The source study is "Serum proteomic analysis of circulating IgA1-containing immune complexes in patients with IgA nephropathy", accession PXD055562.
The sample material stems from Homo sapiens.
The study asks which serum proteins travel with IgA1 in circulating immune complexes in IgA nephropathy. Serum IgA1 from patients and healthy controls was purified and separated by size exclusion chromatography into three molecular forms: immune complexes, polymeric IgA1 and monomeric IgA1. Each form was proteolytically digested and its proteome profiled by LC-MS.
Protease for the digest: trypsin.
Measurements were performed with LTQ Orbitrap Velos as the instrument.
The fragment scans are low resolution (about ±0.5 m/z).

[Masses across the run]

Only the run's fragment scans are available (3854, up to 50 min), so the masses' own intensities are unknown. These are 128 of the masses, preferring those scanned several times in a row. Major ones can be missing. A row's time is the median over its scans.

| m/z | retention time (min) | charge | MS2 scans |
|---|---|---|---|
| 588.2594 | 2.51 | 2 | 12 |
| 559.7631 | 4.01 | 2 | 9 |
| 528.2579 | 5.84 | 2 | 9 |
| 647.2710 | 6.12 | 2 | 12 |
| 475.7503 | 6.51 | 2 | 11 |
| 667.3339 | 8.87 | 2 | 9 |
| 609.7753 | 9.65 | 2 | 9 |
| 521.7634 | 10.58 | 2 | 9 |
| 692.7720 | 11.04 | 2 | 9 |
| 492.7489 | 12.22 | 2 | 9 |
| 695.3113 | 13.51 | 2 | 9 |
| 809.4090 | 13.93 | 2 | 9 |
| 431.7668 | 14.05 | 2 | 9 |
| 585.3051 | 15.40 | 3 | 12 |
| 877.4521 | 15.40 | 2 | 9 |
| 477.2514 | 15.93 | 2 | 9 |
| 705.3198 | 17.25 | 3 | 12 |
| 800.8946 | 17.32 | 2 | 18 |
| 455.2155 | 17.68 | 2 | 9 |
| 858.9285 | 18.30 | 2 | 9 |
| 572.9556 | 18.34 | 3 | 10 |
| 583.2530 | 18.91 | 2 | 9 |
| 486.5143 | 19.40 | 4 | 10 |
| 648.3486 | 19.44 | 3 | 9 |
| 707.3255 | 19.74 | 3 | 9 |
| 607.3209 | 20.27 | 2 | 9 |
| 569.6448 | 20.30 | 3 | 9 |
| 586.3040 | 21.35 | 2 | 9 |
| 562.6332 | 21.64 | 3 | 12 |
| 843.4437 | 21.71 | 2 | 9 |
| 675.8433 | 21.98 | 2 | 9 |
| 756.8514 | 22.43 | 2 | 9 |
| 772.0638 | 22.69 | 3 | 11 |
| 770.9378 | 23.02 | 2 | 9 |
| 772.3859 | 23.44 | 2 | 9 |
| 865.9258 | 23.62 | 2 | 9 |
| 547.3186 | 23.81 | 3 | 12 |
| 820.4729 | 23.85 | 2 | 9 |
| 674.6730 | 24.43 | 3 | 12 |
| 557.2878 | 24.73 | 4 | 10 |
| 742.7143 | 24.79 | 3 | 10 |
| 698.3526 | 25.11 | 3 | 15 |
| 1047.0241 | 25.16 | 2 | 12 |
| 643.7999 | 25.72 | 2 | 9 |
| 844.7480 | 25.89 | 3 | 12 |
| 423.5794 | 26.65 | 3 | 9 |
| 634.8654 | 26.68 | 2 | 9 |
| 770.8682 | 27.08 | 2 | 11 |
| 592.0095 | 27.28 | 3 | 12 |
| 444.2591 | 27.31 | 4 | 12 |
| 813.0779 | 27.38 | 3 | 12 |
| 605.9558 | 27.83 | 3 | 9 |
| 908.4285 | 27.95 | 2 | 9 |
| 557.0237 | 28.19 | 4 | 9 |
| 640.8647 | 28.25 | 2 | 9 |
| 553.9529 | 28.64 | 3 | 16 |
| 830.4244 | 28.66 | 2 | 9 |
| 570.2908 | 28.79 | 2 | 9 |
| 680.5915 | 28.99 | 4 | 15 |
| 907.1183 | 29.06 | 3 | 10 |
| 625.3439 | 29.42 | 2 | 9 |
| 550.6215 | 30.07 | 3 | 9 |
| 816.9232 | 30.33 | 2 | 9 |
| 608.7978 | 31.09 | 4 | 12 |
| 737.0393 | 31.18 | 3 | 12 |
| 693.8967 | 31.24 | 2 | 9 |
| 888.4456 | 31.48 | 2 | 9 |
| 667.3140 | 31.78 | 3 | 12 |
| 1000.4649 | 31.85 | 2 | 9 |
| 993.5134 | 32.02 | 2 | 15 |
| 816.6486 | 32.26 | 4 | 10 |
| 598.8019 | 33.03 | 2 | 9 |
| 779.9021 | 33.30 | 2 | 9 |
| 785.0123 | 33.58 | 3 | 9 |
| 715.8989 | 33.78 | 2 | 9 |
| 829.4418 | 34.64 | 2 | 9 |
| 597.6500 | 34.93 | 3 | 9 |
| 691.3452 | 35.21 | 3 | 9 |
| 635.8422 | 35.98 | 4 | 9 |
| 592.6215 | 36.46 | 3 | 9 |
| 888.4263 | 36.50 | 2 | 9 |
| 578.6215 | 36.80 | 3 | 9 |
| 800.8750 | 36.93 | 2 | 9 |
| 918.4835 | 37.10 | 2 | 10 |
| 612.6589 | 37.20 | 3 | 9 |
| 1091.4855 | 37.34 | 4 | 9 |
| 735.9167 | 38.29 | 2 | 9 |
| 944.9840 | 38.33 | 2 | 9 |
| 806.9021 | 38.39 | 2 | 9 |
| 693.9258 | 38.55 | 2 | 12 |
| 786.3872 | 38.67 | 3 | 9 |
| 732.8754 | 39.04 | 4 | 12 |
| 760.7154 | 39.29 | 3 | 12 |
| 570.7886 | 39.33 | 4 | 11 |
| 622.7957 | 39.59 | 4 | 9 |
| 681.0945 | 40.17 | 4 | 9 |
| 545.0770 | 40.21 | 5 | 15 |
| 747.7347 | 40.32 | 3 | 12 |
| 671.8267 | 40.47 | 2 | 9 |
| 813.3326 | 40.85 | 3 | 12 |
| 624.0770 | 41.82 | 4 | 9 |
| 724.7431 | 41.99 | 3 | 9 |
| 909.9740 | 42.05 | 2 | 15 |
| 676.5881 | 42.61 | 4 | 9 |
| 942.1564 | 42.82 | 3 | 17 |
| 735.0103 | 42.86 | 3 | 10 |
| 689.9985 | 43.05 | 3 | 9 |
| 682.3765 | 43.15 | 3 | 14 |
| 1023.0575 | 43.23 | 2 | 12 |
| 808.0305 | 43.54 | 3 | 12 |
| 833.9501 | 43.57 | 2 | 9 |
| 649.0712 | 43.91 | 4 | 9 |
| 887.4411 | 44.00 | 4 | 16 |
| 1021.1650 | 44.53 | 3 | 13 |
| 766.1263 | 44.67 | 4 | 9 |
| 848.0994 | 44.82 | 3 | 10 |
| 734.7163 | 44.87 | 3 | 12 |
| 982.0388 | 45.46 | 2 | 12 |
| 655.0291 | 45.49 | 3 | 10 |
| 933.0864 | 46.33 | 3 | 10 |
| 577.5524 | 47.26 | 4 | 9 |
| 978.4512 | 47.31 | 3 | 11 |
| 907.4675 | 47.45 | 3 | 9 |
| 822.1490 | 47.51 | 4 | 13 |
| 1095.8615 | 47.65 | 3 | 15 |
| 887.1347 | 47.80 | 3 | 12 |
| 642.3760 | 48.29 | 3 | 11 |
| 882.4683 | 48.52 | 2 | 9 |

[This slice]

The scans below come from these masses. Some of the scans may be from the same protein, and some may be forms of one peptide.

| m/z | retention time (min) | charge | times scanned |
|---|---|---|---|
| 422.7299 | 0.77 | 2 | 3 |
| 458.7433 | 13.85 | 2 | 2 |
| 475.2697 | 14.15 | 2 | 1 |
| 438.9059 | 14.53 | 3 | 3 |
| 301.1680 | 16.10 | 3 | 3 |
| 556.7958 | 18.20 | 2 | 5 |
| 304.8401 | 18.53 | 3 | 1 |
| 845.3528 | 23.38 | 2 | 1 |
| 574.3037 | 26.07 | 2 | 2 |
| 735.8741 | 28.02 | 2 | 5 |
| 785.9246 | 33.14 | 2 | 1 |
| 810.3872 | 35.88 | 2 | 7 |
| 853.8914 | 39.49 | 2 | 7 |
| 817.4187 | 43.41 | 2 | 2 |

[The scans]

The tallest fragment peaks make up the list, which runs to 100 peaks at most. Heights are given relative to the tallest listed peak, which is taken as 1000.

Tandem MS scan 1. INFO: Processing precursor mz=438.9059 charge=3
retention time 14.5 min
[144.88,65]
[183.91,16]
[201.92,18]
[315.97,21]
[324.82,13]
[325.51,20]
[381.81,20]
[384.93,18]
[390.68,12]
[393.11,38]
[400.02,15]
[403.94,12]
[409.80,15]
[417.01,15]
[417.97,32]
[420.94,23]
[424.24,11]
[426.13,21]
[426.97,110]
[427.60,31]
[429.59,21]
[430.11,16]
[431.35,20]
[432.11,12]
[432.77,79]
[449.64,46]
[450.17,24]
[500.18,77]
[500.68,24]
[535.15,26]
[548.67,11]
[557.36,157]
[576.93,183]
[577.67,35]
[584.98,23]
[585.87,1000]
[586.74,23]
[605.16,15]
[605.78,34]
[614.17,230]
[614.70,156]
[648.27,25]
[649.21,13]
Match: SGGNTLHLVSTTK
Confidence: 99%
Interpreted peaks:
  144.88 b2
  315.97 b4
  393.11 y7++
  449.64 y8++
  500.18 y9++
  535.15 y5
  557.36 y10++
  576.93 y11-H2O++
  585.87 y11++
  614.17 y12++
  648.27 y6
  649.21 y6 isotope

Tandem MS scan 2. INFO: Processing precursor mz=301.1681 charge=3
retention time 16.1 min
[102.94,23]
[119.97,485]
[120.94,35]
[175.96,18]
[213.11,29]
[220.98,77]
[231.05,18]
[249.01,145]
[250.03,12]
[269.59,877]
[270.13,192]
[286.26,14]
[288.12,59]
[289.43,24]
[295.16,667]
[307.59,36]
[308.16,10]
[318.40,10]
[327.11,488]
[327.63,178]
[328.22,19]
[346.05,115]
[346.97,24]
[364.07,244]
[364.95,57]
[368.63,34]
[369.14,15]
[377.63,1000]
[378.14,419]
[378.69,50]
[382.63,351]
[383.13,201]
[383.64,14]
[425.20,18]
Match: FTDLHLR
Confidence: 99%
Interpreted peaks:
  119.97 immonium F
  220.98 a2
  249.01 b2
  269.59 y4++
  288.12 y2
  295.16 precursor-H2O+++
  307.59 b5++
  327.11 y5++
  346.05 b3-H2O
  364.07 b3
  364.95 b3 isotope
  377.63 y6++

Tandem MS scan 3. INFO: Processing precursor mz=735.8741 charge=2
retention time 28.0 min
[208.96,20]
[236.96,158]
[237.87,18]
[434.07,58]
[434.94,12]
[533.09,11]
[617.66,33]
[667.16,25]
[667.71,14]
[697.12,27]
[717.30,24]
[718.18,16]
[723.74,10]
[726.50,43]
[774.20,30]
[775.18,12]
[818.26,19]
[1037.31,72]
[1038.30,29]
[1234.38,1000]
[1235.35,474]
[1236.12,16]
Match: HVPFTDLQVPSCK
Confidence: 85%
Interpreted peaks:
  208.96 a2
  236.96 b2
  434.07 y4
  434.94 y4 isotope
  533.09 y5
  617.66 y11++
  667.16 y12++
  697.12 b6
  726.50 precursor-H2O++
  774.20 y7
  775.18 y7 isotope
  1037.31 b9
  1038.30 b9 isotope
  1234.38 y11
  1235.35 y11 isotope

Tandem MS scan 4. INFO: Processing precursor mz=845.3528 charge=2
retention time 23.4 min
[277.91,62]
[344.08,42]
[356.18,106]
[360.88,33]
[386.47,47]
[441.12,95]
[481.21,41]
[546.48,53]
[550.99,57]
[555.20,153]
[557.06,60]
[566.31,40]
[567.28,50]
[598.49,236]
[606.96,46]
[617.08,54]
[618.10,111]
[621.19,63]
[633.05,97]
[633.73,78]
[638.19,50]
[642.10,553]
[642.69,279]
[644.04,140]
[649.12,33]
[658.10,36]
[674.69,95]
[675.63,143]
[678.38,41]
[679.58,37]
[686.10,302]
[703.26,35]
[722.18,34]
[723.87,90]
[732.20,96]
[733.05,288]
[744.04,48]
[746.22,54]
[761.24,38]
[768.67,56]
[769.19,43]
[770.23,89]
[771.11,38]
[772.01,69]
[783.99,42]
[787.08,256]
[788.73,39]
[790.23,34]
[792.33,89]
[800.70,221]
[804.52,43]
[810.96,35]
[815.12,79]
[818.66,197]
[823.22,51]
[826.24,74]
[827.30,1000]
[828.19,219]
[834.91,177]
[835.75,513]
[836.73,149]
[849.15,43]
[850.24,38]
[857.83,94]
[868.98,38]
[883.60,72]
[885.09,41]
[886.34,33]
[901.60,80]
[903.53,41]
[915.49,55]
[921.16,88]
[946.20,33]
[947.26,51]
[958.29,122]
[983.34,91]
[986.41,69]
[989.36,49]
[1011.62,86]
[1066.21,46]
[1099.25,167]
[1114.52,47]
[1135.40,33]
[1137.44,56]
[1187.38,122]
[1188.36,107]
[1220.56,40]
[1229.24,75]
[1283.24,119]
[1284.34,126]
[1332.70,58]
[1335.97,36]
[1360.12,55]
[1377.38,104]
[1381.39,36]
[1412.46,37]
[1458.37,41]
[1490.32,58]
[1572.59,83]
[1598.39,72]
Match: ENYPNDGLTMNYCR
Confidence: 99%
Interpreted peaks:
  277.91 y2
  441.12 y3
  555.20 y4
  618.10 b5
  633.05 y11-H2O++
  642.10 y11++
  686.10 y5
  723.87 y12++
  733.05 b6
  769.19 y6-H2O
  770.23 y6-NH3
  771.11 y6-NH3 isotope
  787.08 y6
  790.23 b7
  885.09 b8-H2O
  1135.40 b10
  1283.24 y11
  1412.46 b12

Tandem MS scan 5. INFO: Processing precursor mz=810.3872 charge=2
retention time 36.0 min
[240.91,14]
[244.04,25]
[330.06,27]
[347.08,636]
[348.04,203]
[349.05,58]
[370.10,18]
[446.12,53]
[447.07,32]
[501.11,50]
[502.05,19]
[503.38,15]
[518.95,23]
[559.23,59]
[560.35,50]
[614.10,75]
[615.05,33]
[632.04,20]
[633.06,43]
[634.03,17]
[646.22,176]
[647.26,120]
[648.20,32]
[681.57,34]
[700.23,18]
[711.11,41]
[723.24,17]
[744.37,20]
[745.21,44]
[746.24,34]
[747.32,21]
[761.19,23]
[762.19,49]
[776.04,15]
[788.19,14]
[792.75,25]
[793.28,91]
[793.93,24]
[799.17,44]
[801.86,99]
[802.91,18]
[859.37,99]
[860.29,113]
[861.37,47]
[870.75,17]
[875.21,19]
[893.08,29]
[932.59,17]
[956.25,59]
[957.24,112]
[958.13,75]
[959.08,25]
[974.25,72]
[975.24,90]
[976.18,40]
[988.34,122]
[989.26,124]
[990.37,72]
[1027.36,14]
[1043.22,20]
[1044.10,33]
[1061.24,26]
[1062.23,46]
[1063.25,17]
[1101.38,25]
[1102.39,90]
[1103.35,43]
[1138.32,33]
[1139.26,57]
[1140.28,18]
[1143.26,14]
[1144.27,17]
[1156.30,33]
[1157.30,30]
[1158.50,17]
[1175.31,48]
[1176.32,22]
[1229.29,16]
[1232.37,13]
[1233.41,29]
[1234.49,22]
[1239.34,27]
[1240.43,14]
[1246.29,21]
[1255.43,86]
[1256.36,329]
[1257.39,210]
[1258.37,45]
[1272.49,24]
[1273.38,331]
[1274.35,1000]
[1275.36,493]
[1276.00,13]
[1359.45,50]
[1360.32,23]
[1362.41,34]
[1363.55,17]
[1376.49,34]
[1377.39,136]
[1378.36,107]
Match: EEEMLENVSLVCPK
Confidence: 99%
Interpreted peaks:
  244.04 y2
  330.06 y3-NH3
  347.08 y3
  446.12 y4
  501.11 b4-H2O
  502.05 b4-H2O isotope
  518.95 b4
  559.23 y5
  614.10 b5-H2O
  615.05 b5-H2O isotope
  632.04 b5
  646.22 y6
  745.21 y7
  761.19 b6
  859.37 y8
  875.21 b7
  956.25 b8-H2O
  957.24 b8-NH3
  958.13 b8-NH3 isotope
  974.25 b8
  988.34 y9
  1043.22 b9-H2O
  1061.24 b9
  1101.38 y10
  1156.30 b10-H2O
  1255.43 b11-H2O
  1256.36 b11-NH3
  1257.39 b11-NH3 isotope
  1273.38 b11
  1359.45 b12-NH3
  1360.32 b12-NH3 isotope
  1376.49 b12

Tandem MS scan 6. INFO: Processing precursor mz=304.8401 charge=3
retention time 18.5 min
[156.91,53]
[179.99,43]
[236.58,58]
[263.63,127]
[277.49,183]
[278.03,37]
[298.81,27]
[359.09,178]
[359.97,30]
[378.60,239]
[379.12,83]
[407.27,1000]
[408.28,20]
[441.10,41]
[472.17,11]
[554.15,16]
Match: VGFHLPSR
Confidence: 99%
Interpreted peaks:
  179.99 y3++
  236.58 y4++
  277.49 b5++
  298.81 precursor-H2O+++
  359.09 y3
  359.97 y3 isotope
  378.60 y6++
  407.27 y7++
  441.10 b4
  472.17 y4
  554.15 b5

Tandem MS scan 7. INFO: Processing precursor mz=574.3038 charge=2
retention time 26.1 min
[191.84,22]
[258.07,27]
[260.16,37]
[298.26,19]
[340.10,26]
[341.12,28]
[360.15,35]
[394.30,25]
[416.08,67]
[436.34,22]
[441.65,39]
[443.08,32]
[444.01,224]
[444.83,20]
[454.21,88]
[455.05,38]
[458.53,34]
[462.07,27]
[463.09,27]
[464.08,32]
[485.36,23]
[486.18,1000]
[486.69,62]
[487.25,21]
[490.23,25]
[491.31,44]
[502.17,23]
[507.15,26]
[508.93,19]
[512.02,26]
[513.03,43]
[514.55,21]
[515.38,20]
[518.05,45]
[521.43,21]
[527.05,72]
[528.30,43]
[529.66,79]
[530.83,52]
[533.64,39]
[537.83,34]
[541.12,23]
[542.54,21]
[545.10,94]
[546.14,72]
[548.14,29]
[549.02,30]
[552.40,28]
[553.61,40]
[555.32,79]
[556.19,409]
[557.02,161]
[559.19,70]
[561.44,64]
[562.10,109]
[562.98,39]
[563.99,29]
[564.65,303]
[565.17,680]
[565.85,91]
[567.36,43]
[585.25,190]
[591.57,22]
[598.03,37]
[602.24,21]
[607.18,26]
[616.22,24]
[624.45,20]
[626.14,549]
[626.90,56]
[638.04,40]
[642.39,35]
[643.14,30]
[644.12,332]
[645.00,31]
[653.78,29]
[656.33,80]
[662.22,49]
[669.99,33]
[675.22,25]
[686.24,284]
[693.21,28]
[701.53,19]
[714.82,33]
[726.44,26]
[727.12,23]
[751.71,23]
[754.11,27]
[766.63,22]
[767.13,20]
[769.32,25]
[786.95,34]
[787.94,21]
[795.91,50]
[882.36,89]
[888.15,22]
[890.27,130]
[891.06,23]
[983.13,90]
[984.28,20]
Match: EQGFTVPEIK
Confidence: 98%
Interpreted peaks:
  258.07 b2
  260.16 y2
  444.01 b4-H2O
  444.83 b4-H2O isotope
  462.07 b4
  486.18 y4
  545.10 b5-H2O
  565.17 precursor-H2O++
  585.25 y5
  644.12 b6-H2O
  645.00 b6-H2O isotope
  662.22 b6
  686.24 y6
  890.27 y8

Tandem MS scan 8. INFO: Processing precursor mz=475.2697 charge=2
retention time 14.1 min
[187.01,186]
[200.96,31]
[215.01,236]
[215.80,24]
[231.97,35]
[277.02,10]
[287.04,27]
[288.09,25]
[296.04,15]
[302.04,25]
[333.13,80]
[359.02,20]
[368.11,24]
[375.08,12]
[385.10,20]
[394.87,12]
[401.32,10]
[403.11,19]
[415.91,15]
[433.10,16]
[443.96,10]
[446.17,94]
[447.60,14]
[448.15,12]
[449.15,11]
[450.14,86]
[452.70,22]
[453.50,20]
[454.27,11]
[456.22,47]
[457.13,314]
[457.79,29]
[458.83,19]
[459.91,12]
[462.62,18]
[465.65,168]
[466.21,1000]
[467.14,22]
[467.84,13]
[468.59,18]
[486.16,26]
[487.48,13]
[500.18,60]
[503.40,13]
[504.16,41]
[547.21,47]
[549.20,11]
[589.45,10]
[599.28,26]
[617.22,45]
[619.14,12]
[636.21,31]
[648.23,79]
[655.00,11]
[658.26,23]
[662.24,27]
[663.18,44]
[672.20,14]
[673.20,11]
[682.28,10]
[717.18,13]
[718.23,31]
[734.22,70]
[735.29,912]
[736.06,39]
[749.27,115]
Match: TLSTTITGR
Confidence: 99%
Interpreted peaks:
  187.01 a2
  215.01 b2
  231.97 y2
  302.04 b3
  333.13 y3
  368.11 y7++
  385.10 b4-H2O
  446.17 y4
  466.21 precursor-H2O++
  486.16 b5-H2O
  504.16 b5
  547.21 y5
  599.28 b6-H2O
  617.22 b6
  648.23 y6
  735.29 y7

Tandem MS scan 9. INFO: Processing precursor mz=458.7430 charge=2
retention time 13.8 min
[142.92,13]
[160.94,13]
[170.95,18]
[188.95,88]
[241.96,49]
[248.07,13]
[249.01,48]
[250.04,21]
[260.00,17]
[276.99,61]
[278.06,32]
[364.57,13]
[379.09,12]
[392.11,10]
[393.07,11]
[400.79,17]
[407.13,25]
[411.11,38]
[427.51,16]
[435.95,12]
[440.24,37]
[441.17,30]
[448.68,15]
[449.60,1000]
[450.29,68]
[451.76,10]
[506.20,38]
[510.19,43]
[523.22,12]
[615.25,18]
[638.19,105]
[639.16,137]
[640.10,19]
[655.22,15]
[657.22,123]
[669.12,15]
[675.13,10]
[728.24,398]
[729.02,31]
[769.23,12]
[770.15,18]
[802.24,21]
Match: STAFVYTK
Confidence: 99%
Interpreted peaks:
  188.95 b2
  241.96 b3-H2O
  407.13 b4
  411.11 y3
  449.60 precursor-H2O++
  506.20 b5
  510.19 y4
  639.16 y5-H2O
  640.10 y5-H2O isotope
  657.22 y5
  728.24 y6

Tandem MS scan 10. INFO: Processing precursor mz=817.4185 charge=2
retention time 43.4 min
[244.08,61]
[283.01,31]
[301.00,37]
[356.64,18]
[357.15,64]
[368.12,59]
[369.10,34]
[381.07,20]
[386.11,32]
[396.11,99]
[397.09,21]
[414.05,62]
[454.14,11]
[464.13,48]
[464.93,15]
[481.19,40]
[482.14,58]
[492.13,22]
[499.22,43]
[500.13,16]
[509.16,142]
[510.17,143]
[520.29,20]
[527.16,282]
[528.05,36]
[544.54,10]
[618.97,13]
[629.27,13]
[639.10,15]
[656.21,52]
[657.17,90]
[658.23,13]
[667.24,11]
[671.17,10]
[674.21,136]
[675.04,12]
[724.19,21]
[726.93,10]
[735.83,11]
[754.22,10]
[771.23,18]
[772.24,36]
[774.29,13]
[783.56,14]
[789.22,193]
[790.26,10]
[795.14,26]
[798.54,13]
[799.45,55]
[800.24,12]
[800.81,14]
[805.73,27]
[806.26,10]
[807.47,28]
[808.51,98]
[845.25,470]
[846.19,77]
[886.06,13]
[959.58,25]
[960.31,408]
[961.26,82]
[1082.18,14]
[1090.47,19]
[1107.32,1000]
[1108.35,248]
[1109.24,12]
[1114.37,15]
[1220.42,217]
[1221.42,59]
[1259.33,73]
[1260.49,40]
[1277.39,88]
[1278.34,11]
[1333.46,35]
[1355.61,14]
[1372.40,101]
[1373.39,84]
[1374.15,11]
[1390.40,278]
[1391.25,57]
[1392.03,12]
Match: EGNLIFDPNNYLPK
Confidence: 99%
Interpreted peaks:
  244.08 y2
  283.01 b3-H2O
  301.00 b3
  357.15 y3
  386.11 a4
  396.11 b4-H2O
  414.05 b4
  499.22 a5
  509.16 b5-H2O
  510.17 b5-NH3
  527.16 b5
  528.05 b5 isotope
  656.21 b6-H2O
  657.17 b6-NH3
  658.23 b6-NH3 isotope
  674.21 b6
  675.04 b6 isotope
  724.19 y12++
  772.24 b7-NH3
  789.22 b7
  790.26 b7 isotope
  808.51 precursor-H2O++
  845.25 y7
  846.19 y7 isotope
  960.31 y8
  961.26 y8 isotope
  1107.32 y9
  1108.35 y9 isotope
  1114.37 b10
  1220.42 y10
  1221.42 y10 isotope
  1259.33 b11-H2O
  1277.39 b11
  1278.34 b11 isotope
  1333.46 y11
  1372.40 b12-H2O
  1373.39 b12-H2O isotope
  1390.40 b12
  1391.25 b12 isotope

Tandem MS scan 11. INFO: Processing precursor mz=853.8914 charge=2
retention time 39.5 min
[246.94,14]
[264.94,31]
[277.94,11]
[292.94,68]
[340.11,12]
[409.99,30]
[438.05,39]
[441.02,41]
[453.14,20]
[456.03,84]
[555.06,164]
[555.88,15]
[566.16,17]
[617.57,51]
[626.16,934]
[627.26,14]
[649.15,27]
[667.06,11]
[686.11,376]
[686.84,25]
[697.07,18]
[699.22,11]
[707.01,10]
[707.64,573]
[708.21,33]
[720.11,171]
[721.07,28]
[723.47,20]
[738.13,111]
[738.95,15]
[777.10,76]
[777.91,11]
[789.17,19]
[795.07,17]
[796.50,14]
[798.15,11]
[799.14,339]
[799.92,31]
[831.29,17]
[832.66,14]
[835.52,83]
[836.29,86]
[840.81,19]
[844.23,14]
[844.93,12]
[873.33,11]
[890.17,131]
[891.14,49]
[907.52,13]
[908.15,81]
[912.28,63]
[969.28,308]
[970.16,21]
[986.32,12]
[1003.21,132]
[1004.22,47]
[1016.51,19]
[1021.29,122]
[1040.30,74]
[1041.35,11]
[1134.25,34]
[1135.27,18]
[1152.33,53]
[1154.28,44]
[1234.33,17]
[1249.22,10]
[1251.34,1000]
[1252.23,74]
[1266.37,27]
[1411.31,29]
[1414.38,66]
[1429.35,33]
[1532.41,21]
Match: EYYPNAGLIMNYCR
Confidence: 99%
Interpreted peaks:
  264.94 a2
  277.94 y2
  292.94 b2
  438.05 b3-H2O
  441.02 y3
  456.03 b3
  555.06 y4
  555.88 y4 isotope
  626.16 y11++
  649.15 b5-H2O
  686.11 y5
  707.64 y12++
  720.11 b6-H2O
  738.13 b6
  738.95 b6 isotope
  777.10 b7-H2O
  777.91 b7-H2O isotope
  799.14 y6
  890.17 b8-H2O
  908.15 b8
  912.28 y7
  969.28 y8
  970.16 y8 isotope
  1003.21 b9-H2O
  1021.29 b9
  1040.30 y9
  1041.35 y9 isotope
  1134.25 b10-H2O
  1152.33 b10
  1154.28 y10
  1251.34 y11
  1252.23 y11 isotope
  1266.37 b11
  1411.31 b12-H2O
  1414.38 y12
  1429.35 b12
  1532.41 b13

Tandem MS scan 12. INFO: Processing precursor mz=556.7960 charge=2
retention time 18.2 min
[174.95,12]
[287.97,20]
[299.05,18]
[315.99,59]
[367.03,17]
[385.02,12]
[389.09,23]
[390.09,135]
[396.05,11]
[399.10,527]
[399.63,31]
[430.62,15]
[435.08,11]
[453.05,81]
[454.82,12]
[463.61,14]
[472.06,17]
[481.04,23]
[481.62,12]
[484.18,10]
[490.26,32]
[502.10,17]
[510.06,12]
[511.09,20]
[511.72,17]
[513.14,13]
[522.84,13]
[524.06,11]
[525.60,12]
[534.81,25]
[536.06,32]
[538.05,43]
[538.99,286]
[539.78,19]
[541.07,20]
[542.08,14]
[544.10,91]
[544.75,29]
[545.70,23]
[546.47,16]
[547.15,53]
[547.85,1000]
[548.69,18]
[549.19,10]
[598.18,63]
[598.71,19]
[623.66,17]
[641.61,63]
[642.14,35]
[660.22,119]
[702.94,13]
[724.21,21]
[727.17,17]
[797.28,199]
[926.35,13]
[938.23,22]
Match: WEHTGLTLR
Confidence: 99%
Interpreted peaks:
  315.99 b2
  389.09 y3
  390.09 y7-H2O++
  399.10 y7++
  453.05 b3
  536.06 b4-H2O
  547.85 precursor-H2O++
  642.14 y6-H2O
  660.22 y6
  724.21 b6
  797.28 y7
  938.23 b8

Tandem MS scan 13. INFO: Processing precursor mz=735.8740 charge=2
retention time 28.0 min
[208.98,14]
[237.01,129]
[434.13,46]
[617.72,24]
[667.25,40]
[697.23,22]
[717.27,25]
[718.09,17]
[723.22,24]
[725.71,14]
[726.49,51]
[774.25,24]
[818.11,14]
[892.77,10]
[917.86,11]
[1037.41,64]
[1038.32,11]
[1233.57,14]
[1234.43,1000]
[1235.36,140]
The same precursor as scan 3 and at about the same time. Recurring here: that scan's b2, b6, b9, y4, y7, y11, y11++ and y12++.
Match: HVPFTDLQVPSCK
Confidence: 90%
Interpreted peaks:
  208.98 a2
  237.01 b2
  434.13 y4
  617.72 y11++
  667.25 y12++
  697.23 b6
  774.25 y7
  1037.41 b9
  1038.32 b9 isotope
  1234.43 y11
  1235.36 y11 isotope

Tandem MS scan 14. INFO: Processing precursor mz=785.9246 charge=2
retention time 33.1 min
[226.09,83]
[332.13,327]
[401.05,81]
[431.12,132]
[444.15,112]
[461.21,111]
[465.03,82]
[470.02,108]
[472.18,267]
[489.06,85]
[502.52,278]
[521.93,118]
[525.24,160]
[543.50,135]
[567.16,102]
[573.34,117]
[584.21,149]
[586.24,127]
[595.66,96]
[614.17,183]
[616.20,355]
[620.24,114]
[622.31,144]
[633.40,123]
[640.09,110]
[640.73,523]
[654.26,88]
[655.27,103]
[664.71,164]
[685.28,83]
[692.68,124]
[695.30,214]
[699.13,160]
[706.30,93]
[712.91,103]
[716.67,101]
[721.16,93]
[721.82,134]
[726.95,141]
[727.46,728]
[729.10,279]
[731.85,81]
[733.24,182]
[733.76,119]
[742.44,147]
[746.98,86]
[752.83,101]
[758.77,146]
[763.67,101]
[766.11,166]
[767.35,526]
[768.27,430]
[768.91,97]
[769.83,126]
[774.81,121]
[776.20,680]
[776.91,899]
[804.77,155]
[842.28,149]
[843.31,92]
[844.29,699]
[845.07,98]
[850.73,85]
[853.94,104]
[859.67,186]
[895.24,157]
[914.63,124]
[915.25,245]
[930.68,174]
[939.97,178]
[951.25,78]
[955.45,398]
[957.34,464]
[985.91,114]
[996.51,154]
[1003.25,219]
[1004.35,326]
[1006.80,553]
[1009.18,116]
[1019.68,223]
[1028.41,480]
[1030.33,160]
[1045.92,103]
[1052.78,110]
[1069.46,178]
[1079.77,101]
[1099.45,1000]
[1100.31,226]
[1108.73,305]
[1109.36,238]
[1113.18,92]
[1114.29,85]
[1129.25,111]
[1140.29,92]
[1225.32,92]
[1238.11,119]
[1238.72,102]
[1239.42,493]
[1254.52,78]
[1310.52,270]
Match: VSDGIAALDLNAVANK
Confidence: 99%
Interpreted peaks:
  332.13 y3
  431.12 y4
  444.15 a5
  472.18 b5
  525.24 b6-H2O
  586.24 a7
  614.17 b7
  616.20 y6
  727.46 b8 or y15-H2O++
  729.10 y7
  776.91 precursor-H2O++
  842.28 b9
  843.31 b9 isotope
  844.29 y8
  955.45 b10
  957.34 y9
  1028.41 y10
  1069.46 b11
  1099.45 y11
  1100.31 y11 isotope
  1239.42 b13
  1310.52 b14

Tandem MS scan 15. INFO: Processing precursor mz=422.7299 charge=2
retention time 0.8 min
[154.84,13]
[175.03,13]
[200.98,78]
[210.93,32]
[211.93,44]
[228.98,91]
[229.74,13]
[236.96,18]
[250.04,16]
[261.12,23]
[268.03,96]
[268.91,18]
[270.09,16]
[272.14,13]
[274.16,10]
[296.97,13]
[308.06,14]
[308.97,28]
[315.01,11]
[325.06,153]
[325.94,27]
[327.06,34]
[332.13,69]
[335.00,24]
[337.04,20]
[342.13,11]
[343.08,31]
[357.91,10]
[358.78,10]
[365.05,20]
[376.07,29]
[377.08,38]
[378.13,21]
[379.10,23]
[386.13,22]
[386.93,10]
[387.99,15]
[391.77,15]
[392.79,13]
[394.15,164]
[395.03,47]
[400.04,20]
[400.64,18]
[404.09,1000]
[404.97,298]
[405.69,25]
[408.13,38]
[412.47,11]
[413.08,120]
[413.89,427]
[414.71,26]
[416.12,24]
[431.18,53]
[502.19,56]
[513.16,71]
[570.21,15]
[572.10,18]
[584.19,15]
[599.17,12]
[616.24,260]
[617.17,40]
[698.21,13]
Compared with scan 14, this peptide measures about 726.39 Da lighter. Recurring here: scan 14's y3, y4 and y6. Moved by the same mass: that scan's b10 to 228.98 (b2 here), b11 to 343.08 (b3 here), b13 to 513.16 (b5 here).
Match: DLNAVANK
Confidence: 99%
Interpreted peaks:
  200.98 a2
  210.93 b2-H2O
  228.98 b2
  261.12 y2
  325.06 b3-H2O
  332.13 y3
  343.08 b3
  386.13 a4
  413.89 precursor-H2O++
  431.18 y4
  502.19 y5
  513.16 b5
  616.24 y6
  617.17 y6 isotope

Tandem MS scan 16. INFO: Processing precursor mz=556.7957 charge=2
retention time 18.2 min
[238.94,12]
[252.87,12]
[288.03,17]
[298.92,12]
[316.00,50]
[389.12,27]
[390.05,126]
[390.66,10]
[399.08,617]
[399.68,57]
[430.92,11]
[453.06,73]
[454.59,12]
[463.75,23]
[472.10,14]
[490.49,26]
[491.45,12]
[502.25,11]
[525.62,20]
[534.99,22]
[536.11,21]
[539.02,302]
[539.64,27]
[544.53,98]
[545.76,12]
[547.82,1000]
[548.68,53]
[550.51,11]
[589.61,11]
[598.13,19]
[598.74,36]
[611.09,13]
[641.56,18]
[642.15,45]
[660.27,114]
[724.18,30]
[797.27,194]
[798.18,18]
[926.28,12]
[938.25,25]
The same precursor as scan 12 and at about the same time. Shared peaks include scan 12's b2, b3, b6, b8, y3, y6, y7 and y7++.
Match: WEHTGLTLR
Confidence: 99%
Interpreted peaks:
  316.00 b2
  389.12 y3
  390.05 y7-H2O++
  399.08 y7++
  453.06 b3
  463.75 y8++
  547.82 precursor-H2O++
  611.09 b5
  642.15 y6-H2O
  660.27 y6
  724.18 b6
  797.27 y7
  798.18 y7 isotope
  938.25 b8

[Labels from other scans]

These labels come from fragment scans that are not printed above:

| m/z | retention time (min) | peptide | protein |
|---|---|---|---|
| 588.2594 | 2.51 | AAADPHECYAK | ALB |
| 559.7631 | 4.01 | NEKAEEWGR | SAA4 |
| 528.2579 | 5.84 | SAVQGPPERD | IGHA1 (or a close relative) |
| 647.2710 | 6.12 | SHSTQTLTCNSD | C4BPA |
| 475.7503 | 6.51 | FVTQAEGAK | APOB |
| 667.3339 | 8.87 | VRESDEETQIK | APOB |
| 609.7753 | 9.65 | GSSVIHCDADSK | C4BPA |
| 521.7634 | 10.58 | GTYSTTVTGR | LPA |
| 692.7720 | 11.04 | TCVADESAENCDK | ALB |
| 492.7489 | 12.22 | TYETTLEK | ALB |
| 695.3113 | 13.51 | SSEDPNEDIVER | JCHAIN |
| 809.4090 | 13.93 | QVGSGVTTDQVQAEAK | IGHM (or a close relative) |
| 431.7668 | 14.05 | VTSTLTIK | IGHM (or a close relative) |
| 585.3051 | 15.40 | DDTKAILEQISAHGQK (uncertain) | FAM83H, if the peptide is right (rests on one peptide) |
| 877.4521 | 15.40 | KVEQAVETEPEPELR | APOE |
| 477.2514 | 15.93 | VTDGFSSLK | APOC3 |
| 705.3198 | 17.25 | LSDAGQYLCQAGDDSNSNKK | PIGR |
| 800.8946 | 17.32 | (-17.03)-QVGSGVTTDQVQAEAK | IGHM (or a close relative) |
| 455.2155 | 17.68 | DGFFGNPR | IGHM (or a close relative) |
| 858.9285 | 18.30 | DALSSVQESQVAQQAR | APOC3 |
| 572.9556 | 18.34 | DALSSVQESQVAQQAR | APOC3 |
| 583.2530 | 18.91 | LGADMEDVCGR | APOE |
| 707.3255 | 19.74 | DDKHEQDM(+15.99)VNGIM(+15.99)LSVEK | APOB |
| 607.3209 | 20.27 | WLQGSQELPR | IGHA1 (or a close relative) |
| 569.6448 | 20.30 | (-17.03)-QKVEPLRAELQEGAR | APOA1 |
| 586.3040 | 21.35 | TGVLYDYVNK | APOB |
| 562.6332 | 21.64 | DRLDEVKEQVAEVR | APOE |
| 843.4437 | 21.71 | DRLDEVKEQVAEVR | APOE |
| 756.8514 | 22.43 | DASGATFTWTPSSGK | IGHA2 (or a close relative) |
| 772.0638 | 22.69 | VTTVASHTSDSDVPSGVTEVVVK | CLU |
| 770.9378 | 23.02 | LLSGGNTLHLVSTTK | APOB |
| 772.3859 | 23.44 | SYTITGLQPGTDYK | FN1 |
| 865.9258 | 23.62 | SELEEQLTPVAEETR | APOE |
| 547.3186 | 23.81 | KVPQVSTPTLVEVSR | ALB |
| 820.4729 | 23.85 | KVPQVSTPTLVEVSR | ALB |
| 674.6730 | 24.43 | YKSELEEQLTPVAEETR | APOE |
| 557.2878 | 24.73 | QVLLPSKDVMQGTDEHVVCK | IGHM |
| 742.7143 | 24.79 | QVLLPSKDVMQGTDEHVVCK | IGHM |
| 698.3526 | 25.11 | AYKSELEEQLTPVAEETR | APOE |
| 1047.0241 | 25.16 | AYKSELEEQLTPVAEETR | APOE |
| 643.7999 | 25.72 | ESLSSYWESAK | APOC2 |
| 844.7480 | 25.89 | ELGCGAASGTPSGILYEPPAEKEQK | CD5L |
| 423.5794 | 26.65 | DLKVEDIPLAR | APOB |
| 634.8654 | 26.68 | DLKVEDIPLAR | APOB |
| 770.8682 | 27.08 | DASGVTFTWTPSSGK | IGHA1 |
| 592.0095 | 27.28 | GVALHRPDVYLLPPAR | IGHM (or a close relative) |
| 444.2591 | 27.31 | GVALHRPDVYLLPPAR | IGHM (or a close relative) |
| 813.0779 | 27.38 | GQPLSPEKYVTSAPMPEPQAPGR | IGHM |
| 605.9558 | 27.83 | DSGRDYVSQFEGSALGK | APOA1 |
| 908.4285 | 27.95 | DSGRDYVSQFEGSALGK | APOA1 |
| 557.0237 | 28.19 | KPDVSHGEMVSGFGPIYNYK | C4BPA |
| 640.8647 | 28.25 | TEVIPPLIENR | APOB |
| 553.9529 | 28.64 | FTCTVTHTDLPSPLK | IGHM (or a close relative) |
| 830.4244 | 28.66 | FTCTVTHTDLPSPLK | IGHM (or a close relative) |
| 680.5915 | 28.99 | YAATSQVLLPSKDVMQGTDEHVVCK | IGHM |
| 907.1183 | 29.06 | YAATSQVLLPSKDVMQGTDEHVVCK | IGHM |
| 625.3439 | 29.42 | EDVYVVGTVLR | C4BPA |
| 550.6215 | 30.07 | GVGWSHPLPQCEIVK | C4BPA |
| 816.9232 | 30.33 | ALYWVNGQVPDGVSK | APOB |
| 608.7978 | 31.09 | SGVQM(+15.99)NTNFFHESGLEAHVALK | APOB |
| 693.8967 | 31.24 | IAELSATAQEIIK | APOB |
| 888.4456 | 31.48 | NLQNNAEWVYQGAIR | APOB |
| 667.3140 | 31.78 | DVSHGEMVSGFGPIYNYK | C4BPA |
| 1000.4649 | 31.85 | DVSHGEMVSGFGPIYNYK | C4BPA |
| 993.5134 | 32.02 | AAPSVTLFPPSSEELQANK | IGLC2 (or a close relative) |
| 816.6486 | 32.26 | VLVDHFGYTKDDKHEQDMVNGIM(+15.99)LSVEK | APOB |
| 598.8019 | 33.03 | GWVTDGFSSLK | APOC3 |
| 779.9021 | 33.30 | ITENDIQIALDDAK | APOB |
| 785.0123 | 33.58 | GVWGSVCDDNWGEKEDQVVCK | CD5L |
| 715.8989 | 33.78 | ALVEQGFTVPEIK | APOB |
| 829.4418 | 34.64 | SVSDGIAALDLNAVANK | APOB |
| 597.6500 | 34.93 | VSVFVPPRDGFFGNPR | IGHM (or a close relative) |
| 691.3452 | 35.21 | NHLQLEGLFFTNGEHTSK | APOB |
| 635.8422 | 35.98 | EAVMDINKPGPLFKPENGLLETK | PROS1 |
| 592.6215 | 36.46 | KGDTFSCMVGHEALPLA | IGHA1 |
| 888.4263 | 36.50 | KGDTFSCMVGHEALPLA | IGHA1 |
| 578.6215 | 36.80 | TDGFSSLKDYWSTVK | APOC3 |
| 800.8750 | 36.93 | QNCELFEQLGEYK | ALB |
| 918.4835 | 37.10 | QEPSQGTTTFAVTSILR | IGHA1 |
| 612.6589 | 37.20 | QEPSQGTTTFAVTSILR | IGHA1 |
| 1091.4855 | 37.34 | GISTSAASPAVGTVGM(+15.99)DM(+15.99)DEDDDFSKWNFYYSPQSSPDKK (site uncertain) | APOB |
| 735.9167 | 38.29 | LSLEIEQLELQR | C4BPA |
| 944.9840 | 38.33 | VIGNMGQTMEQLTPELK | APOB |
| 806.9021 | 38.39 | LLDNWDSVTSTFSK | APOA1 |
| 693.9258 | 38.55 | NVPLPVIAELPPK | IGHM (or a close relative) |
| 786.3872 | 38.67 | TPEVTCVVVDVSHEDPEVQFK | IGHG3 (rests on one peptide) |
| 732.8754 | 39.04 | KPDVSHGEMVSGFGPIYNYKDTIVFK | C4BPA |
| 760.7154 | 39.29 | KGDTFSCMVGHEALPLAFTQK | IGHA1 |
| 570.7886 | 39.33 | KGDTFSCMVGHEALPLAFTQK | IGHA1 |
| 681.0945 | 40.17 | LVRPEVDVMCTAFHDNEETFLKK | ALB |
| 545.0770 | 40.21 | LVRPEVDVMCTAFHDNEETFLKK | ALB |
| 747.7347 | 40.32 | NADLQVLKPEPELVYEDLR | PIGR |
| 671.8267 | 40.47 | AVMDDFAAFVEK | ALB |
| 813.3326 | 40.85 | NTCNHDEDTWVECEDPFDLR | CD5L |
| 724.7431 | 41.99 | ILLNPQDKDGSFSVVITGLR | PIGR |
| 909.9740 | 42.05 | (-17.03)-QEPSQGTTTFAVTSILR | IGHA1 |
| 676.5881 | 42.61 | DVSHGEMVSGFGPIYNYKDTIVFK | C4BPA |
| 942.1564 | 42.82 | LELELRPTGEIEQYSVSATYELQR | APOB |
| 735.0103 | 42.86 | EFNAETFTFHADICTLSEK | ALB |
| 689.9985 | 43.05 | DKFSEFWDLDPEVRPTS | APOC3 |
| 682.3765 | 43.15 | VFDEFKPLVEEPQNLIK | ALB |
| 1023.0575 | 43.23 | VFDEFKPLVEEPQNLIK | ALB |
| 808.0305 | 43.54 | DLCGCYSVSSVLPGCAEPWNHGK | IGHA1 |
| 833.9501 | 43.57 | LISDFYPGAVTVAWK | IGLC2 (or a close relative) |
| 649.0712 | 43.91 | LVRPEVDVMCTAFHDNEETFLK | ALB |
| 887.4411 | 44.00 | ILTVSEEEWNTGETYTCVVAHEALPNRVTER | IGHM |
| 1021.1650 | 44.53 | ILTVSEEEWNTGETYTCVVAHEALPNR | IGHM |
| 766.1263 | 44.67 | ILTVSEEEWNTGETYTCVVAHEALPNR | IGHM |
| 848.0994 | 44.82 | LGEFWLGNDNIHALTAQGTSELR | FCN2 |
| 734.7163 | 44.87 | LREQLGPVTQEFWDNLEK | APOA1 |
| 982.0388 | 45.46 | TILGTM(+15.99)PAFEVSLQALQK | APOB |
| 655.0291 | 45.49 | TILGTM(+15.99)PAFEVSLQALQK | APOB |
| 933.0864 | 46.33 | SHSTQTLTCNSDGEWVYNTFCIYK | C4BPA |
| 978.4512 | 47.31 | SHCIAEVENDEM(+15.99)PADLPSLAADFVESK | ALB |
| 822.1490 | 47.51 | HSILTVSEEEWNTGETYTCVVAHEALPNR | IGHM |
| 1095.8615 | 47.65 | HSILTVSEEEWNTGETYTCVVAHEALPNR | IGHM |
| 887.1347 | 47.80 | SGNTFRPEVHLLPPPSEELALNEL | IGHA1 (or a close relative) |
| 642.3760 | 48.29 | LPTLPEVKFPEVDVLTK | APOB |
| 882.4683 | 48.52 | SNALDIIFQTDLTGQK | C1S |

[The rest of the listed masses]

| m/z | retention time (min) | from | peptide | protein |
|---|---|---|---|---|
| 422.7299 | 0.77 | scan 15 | DLNAVANK | APOB |
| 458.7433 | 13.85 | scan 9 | STAFVYTK | APOB |
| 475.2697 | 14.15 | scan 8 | TLSTTITGR | LPA |
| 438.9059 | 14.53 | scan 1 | SGGNTLHLVSTTK | APOB |
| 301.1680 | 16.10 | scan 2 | FTDLHLR | APOB |
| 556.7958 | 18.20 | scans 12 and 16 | WEHTGLTLR | APOB |
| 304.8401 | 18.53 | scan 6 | VGFHLPSR | APOB |
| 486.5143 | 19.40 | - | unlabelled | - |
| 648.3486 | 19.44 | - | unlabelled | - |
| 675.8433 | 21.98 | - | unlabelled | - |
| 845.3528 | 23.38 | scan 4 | ENYPNDGLTMNYCR | LPA |
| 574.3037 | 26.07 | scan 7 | EQGFTVPEIK | APOB |
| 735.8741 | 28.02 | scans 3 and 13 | HVPFTDLQVPSCK | APOB |
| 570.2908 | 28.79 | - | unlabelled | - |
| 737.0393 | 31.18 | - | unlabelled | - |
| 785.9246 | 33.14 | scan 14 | VSDGIAALDLNAVANK | APOB |
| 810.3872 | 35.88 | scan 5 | EEEMLENVSLVCPK | APOB |
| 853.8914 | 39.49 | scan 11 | EYYPNAGLIMNYCR | LPA |
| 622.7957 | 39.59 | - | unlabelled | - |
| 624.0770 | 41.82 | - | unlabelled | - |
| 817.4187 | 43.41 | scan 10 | EGNLIFDPNNYLPK | APOB |
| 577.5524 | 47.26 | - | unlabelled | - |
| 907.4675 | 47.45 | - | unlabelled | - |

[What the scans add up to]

- Scans 1, 2, 3, 5, 6, 7, 9, 10, 12, 13, 14, 15 and 16: 11 peptides of Apolipoprotein B-100 (APOB, P04114). These scans cover residues 28-41, 656-669, 937-949, 1326-1333, 2582-2591, 3705-3712, 3750-3762, 3831-3846, 3983-3989 and 4090-4098 of its 4563 residues.
- Scans 4, 8 and 11: 3 peptides of Apolipoprotein(a) (LPA, P08519). These scans cover residues 179-192, 1399-1407 and 1653-1666 of its 2040 residues.